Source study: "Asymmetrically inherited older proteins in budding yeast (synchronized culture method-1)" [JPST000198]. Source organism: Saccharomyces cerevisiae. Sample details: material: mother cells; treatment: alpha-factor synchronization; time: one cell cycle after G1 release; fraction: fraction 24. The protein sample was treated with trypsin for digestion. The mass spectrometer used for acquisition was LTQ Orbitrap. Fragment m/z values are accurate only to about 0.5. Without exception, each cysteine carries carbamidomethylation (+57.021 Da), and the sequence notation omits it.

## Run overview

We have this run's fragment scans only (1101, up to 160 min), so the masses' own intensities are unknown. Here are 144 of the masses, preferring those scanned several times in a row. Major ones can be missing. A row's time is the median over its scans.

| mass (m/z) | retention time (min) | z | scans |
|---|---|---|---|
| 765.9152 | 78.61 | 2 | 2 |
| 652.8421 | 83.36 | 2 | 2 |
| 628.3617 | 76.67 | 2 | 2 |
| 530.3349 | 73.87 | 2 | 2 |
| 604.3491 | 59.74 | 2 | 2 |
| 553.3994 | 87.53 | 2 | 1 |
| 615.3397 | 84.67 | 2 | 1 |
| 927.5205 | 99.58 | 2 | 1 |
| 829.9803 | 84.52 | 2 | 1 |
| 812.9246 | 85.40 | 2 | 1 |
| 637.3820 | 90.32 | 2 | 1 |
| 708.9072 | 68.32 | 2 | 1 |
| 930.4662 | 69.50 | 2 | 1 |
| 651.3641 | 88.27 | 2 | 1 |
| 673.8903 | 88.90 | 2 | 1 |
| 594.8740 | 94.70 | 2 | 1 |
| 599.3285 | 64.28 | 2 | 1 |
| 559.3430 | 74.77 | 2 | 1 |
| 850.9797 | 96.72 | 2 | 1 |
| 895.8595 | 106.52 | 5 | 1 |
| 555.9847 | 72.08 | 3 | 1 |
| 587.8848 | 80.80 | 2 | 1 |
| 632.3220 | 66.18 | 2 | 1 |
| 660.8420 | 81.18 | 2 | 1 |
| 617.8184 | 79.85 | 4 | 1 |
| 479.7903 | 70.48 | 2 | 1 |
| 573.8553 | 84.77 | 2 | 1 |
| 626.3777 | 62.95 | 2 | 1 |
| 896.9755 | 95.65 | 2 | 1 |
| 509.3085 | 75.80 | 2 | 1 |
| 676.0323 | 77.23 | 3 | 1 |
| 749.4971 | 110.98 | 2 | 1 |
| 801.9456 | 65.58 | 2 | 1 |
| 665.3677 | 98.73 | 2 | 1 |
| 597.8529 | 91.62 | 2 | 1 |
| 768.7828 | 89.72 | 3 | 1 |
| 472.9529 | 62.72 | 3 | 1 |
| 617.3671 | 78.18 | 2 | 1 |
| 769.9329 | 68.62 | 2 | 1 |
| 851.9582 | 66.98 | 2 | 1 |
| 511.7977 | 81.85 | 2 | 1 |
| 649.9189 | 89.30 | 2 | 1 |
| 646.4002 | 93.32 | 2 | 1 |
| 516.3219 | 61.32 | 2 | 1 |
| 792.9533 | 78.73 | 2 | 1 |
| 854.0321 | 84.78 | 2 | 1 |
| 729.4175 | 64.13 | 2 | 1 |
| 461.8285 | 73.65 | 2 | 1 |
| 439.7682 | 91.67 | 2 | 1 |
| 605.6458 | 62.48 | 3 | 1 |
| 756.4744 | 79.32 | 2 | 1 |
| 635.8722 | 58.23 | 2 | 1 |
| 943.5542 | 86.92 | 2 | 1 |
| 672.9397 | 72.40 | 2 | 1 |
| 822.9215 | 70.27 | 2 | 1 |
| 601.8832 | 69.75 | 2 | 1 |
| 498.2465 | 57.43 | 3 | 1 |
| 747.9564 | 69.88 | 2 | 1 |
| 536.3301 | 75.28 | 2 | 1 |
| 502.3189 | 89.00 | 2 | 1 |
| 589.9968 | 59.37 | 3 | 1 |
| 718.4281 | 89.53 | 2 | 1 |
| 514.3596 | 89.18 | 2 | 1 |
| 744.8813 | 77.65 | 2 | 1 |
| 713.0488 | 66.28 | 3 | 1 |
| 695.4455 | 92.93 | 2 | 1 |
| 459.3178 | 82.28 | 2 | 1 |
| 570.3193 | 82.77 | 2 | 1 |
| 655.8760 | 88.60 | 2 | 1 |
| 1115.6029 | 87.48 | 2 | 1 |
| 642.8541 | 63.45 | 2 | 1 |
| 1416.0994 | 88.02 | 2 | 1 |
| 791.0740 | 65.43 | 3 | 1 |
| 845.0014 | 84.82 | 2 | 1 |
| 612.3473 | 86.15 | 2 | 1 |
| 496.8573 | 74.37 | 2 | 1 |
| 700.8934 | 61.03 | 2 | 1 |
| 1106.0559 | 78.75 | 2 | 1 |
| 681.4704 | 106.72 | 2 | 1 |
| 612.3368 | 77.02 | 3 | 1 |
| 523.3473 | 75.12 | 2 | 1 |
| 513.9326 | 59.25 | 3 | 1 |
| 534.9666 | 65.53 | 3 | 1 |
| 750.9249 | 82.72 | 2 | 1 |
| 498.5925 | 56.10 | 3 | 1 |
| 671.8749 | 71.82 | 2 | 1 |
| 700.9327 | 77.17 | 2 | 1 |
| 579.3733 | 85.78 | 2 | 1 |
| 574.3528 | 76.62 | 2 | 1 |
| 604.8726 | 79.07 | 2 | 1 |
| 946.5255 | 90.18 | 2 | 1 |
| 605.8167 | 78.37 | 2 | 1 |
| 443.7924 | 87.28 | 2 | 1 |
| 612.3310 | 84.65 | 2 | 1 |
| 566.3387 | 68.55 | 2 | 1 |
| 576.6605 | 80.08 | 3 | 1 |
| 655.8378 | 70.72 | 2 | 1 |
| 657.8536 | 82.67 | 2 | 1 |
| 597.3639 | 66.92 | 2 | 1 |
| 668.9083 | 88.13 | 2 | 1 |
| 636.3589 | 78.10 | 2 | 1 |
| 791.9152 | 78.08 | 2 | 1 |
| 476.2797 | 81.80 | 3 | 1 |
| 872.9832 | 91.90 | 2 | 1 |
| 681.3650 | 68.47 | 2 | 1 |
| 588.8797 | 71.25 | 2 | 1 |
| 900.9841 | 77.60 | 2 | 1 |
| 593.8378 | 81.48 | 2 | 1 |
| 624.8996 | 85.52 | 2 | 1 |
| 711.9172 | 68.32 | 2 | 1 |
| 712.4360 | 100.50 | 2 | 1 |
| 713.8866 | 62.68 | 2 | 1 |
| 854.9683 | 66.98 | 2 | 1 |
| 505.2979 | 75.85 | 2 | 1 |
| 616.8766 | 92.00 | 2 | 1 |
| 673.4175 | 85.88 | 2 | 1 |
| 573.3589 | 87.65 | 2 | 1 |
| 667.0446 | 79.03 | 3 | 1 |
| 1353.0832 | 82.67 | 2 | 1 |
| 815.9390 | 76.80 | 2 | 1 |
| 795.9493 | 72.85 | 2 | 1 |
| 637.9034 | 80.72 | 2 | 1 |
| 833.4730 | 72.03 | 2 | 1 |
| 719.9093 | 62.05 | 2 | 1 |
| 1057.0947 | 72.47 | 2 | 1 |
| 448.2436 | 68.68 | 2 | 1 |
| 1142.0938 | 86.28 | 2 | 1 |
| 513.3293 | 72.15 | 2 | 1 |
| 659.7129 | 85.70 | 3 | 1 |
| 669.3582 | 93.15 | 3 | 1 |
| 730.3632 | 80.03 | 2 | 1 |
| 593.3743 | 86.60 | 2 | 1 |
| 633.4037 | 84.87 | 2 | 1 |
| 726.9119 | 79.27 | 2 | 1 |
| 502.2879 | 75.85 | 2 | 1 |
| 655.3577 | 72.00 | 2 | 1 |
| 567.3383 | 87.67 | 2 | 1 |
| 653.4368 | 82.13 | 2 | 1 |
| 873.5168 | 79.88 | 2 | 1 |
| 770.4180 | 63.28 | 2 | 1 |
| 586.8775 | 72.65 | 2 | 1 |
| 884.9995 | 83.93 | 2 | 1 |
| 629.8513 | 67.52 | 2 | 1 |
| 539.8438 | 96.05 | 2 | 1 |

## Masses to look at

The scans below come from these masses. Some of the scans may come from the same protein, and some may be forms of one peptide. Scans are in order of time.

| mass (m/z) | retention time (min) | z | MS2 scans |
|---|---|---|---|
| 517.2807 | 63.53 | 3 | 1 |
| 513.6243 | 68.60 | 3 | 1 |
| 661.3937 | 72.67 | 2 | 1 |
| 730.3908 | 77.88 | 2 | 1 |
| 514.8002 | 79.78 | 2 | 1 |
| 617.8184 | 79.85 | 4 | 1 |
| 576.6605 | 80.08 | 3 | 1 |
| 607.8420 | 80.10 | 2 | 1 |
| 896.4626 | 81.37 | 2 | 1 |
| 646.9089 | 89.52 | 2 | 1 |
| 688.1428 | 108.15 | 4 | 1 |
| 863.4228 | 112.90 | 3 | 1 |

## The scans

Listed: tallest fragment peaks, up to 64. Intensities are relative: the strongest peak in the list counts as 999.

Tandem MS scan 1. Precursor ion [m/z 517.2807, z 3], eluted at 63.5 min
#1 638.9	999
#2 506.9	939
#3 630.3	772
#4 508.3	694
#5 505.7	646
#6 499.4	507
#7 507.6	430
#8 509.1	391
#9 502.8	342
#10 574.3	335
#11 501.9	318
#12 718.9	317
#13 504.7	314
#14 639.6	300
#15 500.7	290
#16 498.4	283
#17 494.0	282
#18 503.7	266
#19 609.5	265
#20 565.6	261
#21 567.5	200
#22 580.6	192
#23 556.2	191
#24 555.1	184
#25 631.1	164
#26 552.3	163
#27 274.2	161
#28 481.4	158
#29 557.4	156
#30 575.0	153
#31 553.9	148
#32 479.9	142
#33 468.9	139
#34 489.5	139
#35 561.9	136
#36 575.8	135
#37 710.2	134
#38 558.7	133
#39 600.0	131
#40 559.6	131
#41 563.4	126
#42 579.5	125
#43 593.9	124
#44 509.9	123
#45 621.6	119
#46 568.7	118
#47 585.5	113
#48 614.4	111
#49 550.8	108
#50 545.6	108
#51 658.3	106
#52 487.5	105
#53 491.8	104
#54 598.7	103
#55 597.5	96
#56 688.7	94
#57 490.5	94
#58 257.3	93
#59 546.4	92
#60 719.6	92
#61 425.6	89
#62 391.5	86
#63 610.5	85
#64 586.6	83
Assigned peaks:
609.5  y5
468.9  y8++
575.0  y10++
638.9  y11++
718.9  y12++
274.2  b2
614.4  b5
563.4  b10++
610.5  y5 13C
Top candidate: LCQIVVNNPSLHR [0.98]

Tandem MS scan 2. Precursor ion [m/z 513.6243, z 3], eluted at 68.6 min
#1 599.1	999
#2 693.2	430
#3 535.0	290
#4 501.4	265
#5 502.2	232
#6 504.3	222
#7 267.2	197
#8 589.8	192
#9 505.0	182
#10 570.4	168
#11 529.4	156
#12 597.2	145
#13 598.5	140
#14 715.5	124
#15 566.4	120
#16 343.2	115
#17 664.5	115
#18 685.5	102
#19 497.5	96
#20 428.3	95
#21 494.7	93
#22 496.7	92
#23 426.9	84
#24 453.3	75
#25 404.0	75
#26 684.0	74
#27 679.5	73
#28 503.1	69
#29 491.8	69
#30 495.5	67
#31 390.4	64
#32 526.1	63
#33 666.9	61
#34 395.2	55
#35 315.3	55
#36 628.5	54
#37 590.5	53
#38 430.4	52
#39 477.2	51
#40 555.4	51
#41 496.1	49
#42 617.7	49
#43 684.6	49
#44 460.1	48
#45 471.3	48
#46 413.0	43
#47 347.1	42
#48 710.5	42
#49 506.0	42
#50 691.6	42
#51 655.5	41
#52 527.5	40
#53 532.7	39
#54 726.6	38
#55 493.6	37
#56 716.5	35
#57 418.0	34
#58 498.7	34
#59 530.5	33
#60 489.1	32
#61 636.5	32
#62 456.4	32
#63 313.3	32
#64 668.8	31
Assigned peaks:
535.0  y10++
570.4  y11++
599.1  y12++
664.5  y13++
693.2  y14++
343.2  b4
471.3  b6
Top candidate: GPGMGAPLHSVVIAAR[+6.0201] [0.60]; or other [0.40]

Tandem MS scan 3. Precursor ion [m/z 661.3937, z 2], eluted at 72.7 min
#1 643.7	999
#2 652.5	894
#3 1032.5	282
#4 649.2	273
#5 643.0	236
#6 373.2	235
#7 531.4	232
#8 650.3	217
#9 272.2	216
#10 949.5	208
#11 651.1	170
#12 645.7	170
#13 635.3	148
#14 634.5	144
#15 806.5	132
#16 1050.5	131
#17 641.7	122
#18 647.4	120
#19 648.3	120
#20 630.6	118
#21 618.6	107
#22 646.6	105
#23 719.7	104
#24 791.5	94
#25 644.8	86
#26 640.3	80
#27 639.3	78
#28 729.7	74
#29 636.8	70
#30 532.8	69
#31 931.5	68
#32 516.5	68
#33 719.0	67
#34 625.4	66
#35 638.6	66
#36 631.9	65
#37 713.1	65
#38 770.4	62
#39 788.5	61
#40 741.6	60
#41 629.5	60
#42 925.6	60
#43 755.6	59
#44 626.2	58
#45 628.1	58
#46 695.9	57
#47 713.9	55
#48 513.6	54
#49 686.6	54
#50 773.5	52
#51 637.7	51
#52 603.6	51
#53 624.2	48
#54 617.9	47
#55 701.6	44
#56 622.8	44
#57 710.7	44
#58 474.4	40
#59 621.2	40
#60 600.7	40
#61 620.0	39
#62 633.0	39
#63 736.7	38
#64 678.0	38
Assigned peaks: nothing assigned
Top candidate: no reliable match

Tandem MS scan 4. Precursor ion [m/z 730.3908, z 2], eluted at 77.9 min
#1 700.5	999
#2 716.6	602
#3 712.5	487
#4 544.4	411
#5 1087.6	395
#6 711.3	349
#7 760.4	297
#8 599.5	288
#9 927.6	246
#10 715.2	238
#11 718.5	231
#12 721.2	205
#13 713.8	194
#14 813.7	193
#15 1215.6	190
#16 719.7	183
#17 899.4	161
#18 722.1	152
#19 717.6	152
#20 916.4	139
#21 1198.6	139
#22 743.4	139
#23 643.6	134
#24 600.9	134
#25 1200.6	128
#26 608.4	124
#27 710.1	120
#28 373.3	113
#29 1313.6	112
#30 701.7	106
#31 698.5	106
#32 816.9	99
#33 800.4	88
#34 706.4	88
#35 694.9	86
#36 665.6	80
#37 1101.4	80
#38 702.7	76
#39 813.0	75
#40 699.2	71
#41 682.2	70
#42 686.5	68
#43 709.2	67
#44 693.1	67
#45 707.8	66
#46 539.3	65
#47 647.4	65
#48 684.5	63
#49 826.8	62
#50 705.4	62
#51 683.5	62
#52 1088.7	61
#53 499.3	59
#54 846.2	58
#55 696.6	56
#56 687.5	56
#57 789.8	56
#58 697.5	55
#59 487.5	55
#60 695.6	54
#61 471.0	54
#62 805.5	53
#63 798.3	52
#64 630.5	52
Assigned peaks:
487.5  y4
544.4  y5
643.6  y6
700.5  y7
813.7  y8
927.6  y9
1087.6  y10
1215.6  y11
608.4  y11++
373.3  b3
647.4  b5
760.4  b6
916.4  b8
1101.4  b10
1200.6  b11
1313.6  b12
683.5  y7-NH3
1198.6  y11-NH3
743.4  b6-NH3
800.4  b7-NH3
899.4  b8-NH3
701.7  y7 13C
1088.7  y10 13C
Top candidate: PFQCNIGVGQVIK [0.99]

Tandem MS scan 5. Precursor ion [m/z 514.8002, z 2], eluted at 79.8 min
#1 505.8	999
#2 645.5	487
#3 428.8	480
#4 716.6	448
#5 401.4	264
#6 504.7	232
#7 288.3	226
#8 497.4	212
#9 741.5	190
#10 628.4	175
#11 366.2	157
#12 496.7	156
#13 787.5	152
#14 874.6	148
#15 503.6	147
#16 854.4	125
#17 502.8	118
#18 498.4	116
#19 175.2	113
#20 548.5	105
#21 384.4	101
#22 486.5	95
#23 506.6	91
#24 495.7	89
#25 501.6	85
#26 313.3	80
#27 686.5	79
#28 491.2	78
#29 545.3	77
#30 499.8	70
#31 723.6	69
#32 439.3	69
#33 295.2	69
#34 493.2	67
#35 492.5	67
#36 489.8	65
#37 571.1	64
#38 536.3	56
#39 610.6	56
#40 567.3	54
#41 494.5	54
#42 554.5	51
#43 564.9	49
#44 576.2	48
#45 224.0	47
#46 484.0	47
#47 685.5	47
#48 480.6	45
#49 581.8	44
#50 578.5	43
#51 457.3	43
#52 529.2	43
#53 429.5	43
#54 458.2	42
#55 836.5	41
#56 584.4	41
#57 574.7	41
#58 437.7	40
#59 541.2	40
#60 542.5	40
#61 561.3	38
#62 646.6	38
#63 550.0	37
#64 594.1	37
Assigned peaks:
175.2  y1
288.3  y2
401.4  y3
645.5  y5
716.6  y6
787.5  y7
874.6  y8
486.5  y9++
313.3  b4
628.4  b7
741.5  b8
428.8  y8-H2O++
295.2  b4-H2O
366.2  b5-H2O
723.6  b8-H2O
836.5  b9-H2O
384.4  b5 or y3-NH3
497.4  b6-H2O or y4-NH3
505.8  parent-H2O++
646.6  y5 13C
Top candidate: GPSAAMLLLR [0.99]

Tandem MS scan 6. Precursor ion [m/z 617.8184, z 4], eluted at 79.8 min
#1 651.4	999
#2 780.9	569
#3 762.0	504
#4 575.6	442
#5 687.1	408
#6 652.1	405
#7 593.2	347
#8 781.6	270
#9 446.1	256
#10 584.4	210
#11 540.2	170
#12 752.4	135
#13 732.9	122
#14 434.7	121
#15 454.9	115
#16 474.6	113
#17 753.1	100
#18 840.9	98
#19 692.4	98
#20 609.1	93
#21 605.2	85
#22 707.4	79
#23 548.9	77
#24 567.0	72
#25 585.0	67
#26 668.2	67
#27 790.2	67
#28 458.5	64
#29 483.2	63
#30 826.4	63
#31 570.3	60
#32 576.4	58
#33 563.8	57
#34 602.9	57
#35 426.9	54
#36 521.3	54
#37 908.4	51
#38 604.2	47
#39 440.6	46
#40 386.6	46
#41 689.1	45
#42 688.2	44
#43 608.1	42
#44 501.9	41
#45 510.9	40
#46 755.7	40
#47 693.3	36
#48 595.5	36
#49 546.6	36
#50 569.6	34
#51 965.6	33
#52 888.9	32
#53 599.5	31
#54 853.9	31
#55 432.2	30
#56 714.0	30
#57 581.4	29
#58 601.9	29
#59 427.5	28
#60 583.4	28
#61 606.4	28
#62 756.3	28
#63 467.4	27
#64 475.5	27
Assigned peaks: nothing assigned
Top candidate: unknown

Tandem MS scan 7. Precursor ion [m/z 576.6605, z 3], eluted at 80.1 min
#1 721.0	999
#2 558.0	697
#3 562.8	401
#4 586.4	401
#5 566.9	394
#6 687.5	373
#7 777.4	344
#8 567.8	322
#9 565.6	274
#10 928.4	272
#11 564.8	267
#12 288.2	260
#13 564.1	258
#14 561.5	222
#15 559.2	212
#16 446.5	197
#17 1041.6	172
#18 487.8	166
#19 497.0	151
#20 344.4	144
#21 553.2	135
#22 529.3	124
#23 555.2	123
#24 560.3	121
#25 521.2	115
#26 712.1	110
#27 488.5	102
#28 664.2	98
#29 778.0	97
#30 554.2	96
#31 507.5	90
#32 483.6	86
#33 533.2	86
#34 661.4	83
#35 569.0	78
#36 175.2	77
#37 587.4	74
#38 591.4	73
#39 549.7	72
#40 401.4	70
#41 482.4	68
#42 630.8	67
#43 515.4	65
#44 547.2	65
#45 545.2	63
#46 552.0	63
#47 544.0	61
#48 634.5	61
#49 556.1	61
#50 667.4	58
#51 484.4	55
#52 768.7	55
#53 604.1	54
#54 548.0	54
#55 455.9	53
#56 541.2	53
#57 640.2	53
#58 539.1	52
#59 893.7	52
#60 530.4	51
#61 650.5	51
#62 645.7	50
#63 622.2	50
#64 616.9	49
Assigned peaks:
175.2  y1
288.2  y2
401.4  y3
529.3  y4
586.4  y5
687.5  y6
344.4  y6++
566.9  y11++
482.4  b5
928.4  b11
1041.6  b12
664.2  b15++
721.0  b16++
777.4  b17++
507.5  y10-H2O++
558.0  y11-H2O++
455.9  b11-H2O++
562.8  b13-H2O++
591.4  b14-H2O++
712.1  b16-H2O++
521.2  b12++ or b6-H2O
530.4  y4 13C
587.4  y5 13C
Top candidate: LPASLGGTSSGITGQLIR [0.99]

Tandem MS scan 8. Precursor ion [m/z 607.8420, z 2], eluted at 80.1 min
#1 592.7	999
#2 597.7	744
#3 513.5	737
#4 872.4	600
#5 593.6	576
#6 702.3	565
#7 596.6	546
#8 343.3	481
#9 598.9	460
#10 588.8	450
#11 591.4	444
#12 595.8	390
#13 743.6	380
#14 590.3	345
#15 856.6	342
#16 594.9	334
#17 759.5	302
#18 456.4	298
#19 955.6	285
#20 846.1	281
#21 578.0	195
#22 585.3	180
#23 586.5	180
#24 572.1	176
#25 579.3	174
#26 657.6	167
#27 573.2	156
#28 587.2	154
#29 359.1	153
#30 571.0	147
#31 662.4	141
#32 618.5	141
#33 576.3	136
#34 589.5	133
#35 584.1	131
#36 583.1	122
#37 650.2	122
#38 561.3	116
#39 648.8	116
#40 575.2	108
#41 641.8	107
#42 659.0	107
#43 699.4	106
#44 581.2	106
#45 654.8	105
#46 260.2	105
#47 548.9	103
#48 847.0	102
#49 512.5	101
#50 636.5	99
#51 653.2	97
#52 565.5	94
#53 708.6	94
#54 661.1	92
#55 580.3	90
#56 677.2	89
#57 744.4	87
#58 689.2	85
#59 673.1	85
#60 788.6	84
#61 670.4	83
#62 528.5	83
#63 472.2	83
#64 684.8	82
Assigned peaks:
343.3  y3
456.4  y4
513.5  y5
743.6  y7
856.6  y8
955.6  y9
260.2  b2
359.1  b3
472.2  b4
702.3  b6
759.5  b7
872.4  b8
585.3  b5-H2O
Top candidate: VCVIMVGLPAR [0.99]

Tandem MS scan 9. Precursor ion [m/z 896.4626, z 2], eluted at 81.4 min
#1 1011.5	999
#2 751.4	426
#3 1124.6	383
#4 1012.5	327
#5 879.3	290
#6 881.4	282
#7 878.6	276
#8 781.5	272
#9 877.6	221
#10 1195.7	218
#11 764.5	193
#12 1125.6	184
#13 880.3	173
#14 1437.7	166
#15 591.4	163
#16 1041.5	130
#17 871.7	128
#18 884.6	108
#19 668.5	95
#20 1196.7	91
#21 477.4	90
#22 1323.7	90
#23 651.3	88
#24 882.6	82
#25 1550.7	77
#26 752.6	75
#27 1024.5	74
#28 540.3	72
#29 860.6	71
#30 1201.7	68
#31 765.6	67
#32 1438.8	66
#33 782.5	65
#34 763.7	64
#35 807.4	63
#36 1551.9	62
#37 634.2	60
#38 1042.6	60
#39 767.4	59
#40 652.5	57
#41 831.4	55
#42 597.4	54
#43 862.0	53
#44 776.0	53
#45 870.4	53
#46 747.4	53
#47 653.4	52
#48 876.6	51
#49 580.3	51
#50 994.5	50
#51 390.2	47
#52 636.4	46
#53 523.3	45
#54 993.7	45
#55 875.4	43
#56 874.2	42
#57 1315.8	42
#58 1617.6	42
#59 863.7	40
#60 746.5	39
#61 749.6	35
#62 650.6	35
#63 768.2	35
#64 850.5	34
Assigned peaks:
390.2  y3
477.4  y4
591.4  y5
751.4  y6
1011.5  y8
1124.6  y9
1195.7  y10
1323.7  y11
1437.7  y12
1550.7  y13
776.0  y13++
597.4  b5
668.5  b6
781.5  b7
1201.7  b10
1315.8  b11
881.4  y7-NH3
994.5  y8-NH3
580.3  b5-NH3
651.3  b6-NH3
764.5  b7-NH3
876.6  b8-H2O
877.6  b8-NH3
752.6  y6 13C
765.6  b7-NH3 13C
782.5  b7 13C
882.6  y7-NH3 13C
1012.5  y8 13C
1125.6  y9 13C
1196.7  y10 13C
1438.8  y12 13C
1551.9  y13 13C
Top candidate: LQINQAIIFCNSTNR [0.99]

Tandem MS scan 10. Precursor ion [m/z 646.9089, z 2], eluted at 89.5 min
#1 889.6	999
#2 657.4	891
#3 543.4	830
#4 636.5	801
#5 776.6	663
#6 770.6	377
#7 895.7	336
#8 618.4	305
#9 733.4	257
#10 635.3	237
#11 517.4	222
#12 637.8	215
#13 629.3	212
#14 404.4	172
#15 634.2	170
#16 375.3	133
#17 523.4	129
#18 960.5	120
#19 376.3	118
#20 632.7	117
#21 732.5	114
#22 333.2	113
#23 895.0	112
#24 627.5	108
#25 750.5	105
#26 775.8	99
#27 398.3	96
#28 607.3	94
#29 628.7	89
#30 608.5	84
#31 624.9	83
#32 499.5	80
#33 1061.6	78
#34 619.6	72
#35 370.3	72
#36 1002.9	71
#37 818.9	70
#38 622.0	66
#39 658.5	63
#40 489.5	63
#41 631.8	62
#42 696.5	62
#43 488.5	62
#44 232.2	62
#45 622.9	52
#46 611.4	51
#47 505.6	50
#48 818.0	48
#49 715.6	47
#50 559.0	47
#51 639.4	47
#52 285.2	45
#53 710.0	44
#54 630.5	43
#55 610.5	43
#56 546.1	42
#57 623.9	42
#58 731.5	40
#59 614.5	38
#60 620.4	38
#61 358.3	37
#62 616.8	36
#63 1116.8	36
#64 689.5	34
Assigned peaks:
657.4  y6
770.6  y7
523.4  b4
636.5  b5
639.4  y6-H2O
618.4  b5-H2O
689.5  b6-H2O
750.5  a7
637.8  parent-H2O++
619.6  b5-H2O 13C
658.5  y6 13C
Top candidate: VIFYLAAIVRK [0.60]; or other [0.40]

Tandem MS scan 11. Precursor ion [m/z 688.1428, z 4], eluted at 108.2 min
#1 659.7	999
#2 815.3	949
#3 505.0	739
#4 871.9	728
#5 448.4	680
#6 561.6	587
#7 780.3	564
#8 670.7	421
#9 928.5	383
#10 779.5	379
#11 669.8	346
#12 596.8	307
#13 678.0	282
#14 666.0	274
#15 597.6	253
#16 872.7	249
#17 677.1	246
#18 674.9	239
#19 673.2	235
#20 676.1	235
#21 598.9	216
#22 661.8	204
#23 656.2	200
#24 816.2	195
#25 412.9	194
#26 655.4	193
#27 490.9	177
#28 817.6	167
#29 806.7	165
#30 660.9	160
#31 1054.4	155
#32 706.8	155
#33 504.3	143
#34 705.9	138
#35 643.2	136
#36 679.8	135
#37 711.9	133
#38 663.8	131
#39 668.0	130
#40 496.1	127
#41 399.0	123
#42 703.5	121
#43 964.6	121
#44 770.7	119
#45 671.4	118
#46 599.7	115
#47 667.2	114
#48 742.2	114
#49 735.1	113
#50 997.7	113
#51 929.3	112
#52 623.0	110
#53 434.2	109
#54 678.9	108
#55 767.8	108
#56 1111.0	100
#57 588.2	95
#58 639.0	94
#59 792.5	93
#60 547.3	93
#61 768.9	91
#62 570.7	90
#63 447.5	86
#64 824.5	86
Assigned peaks:
655.4  y12++
705.9  y13++
779.5  y14++
815.3  y15++
871.9  y16++
928.5  y17++
824.5  b7
412.9  b7++
448.4  b8++
505.0  b9++
561.6  b10++
596.8  b11++
670.7  b12++
997.7  b18++
1054.4  b19++
Top candidate: DGQTREHALLAFTLGVRQLIVAVNK [0.99]

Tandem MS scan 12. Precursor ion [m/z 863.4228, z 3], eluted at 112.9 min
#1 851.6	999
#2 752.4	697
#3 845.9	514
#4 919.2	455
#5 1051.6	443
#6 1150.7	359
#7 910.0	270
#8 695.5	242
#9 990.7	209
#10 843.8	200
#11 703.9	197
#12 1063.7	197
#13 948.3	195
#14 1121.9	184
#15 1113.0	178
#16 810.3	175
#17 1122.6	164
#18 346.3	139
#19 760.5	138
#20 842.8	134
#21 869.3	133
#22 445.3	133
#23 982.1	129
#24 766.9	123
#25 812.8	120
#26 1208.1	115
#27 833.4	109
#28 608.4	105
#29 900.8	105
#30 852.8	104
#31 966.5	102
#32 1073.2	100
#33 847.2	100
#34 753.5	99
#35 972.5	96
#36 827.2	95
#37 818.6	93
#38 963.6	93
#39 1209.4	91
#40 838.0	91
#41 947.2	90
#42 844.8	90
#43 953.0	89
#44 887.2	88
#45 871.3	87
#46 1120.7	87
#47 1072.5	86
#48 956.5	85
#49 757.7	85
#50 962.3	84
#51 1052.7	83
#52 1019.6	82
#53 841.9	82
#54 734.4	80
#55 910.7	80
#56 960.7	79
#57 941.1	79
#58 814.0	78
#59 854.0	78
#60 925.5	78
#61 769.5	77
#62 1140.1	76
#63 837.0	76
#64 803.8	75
Assigned peaks:
346.3  y3
445.3  y4
608.4  y5
695.5  y6
752.4  y7
851.6  y8
1051.6  y10
919.2  b16++
1072.5  b19++
1150.7  b21++
734.4  y7-H2O
703.9  b12-H2O++
760.5  b13-H2O++
982.1  b18-H2O++
1063.7  b19-H2O++
753.5  y7 13C
852.8  y8 13C
1052.7  y10 13C
Top candidate: CCSDVFNQVVKSISIVGSYVGNR [0.99]

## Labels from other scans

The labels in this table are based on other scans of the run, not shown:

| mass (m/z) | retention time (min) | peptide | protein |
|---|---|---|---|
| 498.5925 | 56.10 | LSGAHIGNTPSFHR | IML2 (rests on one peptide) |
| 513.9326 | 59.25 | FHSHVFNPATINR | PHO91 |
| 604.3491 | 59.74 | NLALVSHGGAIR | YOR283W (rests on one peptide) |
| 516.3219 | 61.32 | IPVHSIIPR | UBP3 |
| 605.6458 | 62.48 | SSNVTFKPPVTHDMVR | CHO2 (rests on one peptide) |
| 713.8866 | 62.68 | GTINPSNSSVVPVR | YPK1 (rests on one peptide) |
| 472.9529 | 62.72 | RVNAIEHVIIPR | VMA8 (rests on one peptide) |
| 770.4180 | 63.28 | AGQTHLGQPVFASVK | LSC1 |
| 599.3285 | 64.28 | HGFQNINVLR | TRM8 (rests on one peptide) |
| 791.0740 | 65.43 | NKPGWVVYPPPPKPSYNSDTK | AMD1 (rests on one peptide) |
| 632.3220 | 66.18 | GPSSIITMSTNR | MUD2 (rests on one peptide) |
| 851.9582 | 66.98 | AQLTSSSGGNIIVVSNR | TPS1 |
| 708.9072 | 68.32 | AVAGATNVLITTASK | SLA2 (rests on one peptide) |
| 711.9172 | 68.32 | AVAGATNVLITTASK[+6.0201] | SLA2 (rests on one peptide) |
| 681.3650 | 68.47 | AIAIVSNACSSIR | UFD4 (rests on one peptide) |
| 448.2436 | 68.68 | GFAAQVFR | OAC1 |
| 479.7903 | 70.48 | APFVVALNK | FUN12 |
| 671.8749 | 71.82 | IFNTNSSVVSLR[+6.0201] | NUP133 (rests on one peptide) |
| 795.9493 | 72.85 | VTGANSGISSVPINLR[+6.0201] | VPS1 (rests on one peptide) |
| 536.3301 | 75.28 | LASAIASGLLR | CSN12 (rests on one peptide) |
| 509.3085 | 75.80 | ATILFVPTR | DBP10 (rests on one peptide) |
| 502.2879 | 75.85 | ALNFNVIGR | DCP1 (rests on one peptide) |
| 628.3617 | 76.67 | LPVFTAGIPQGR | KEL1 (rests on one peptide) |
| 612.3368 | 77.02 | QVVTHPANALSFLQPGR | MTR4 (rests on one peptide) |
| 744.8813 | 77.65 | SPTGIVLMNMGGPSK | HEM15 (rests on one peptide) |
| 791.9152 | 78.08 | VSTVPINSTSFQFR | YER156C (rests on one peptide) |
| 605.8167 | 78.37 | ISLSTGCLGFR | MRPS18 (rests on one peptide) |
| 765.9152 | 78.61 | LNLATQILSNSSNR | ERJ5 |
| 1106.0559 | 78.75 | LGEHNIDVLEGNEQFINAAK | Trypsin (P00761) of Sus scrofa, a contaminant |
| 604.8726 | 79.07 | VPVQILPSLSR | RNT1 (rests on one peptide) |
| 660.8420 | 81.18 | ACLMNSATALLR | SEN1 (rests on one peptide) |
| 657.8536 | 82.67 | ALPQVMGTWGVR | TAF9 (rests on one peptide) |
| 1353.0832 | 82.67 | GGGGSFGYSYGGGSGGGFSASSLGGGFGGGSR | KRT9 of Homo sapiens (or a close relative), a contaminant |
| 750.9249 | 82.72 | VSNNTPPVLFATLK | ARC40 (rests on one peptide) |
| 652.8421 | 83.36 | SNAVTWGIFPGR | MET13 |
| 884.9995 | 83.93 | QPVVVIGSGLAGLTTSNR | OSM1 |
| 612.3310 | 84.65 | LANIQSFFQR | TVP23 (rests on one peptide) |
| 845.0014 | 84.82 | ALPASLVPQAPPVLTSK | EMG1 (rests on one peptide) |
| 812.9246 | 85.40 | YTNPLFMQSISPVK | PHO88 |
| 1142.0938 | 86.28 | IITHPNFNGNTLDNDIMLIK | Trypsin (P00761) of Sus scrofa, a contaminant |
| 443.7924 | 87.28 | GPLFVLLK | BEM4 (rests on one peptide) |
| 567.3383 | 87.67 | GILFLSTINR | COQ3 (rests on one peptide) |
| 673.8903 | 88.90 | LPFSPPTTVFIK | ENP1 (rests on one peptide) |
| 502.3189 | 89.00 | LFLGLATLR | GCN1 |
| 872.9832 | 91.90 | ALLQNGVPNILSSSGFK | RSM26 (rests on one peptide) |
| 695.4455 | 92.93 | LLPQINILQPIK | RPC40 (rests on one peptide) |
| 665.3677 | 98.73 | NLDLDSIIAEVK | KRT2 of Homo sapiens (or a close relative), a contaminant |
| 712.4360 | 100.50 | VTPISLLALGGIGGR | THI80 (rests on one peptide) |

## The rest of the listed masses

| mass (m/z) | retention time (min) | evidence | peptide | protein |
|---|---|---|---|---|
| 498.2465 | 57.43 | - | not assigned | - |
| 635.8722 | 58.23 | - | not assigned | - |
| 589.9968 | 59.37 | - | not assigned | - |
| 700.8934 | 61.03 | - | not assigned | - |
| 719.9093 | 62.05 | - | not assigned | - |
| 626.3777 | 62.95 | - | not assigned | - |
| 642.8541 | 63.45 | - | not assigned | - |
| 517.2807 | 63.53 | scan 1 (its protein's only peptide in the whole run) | LCQIVVNNPSLHR | APL3 (rests on one peptide) |
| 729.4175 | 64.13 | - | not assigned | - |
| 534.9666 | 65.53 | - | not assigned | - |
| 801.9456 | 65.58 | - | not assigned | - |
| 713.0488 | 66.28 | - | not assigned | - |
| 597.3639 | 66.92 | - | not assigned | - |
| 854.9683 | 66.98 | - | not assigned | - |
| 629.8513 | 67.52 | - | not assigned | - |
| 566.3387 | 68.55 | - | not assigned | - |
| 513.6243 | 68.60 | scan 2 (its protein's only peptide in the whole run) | GPGMGAPLHSVVIAAR[+6.0201] (uncertain) | KAE1, if the peptide is right (rests on one peptide) |
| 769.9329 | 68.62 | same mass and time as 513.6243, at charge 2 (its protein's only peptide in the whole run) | GPGMGAPLHSVVIAAR[+6.0201] (uncertain) | KAE1, if the peptide is right (rests on one peptide) |
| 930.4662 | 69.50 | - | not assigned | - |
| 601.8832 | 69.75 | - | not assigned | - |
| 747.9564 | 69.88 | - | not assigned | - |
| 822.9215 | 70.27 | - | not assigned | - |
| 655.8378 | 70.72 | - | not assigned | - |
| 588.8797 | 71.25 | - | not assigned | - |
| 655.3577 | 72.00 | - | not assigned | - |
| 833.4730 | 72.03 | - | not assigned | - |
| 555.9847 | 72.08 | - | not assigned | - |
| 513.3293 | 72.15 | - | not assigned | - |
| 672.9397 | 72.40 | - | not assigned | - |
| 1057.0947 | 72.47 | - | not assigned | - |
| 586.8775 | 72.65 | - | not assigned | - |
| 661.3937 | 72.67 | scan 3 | not assigned | - |
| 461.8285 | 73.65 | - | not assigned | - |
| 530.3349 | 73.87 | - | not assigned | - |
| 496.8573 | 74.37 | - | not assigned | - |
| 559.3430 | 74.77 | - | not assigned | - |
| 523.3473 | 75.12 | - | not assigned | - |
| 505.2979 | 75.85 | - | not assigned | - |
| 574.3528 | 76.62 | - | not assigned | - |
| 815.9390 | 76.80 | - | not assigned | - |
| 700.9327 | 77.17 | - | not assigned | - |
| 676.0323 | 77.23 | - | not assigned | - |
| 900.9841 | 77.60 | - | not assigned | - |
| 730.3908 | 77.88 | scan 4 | PFQCNIGVGQVIK | FPR1 |
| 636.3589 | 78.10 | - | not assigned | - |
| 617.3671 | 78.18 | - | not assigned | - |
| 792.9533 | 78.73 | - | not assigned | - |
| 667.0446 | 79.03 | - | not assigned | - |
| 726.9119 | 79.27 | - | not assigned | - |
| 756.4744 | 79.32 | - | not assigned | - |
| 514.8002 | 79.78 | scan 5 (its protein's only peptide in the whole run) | GPSAAMLLLR | YCH1 (rests on one peptide) |
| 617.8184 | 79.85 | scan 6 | not assigned | - |
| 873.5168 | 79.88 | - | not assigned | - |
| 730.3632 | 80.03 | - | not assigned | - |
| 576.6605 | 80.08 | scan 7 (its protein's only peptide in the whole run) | LPASLGGTSSGITGQLIR | ARX1 (rests on one peptide) |
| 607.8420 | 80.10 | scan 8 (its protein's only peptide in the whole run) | VCVIMVGLPAR | FBP26 (rests on one peptide) |
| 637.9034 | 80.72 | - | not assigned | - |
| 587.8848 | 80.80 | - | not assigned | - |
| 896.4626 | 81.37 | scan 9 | LQINQAIIFCNSTNR | DHH1 |
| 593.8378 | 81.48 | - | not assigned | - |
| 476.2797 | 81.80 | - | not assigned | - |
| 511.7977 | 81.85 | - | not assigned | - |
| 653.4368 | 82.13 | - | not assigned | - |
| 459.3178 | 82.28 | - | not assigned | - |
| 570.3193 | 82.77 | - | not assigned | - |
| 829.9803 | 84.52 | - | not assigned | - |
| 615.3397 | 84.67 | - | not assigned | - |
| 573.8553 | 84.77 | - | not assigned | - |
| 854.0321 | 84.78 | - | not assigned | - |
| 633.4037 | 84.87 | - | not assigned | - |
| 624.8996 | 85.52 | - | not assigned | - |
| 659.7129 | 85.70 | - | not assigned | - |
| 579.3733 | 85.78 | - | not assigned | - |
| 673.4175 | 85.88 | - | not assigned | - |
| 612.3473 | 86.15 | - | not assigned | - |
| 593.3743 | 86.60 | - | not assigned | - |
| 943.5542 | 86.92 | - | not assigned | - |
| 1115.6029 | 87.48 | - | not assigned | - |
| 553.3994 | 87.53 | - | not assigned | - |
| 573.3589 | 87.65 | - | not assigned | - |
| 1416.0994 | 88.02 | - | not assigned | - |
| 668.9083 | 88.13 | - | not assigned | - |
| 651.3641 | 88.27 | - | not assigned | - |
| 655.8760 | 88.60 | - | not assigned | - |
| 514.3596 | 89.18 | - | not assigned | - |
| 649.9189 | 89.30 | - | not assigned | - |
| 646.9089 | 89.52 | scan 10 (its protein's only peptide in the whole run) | VIFYLAAIVRK (uncertain) | GPI15, if the peptide is right (rests on one peptide) |
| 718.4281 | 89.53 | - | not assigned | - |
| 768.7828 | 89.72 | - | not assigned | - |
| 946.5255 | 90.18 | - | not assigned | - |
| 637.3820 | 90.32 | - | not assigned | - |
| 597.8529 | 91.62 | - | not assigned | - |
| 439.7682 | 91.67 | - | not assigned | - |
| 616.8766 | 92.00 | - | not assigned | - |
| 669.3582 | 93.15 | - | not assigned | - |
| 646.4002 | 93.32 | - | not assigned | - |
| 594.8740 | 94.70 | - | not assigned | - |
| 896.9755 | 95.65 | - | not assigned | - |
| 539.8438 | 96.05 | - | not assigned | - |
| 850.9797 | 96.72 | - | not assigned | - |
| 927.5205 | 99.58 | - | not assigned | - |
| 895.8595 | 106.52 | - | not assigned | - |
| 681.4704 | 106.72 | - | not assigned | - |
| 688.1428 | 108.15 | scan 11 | DGQTREHALLAFTLGVRQLIVAVNK | TEF1 |
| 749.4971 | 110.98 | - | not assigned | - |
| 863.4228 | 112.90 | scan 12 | CCSDVFNQVVKSISIVGSYVGNR | ADH1 |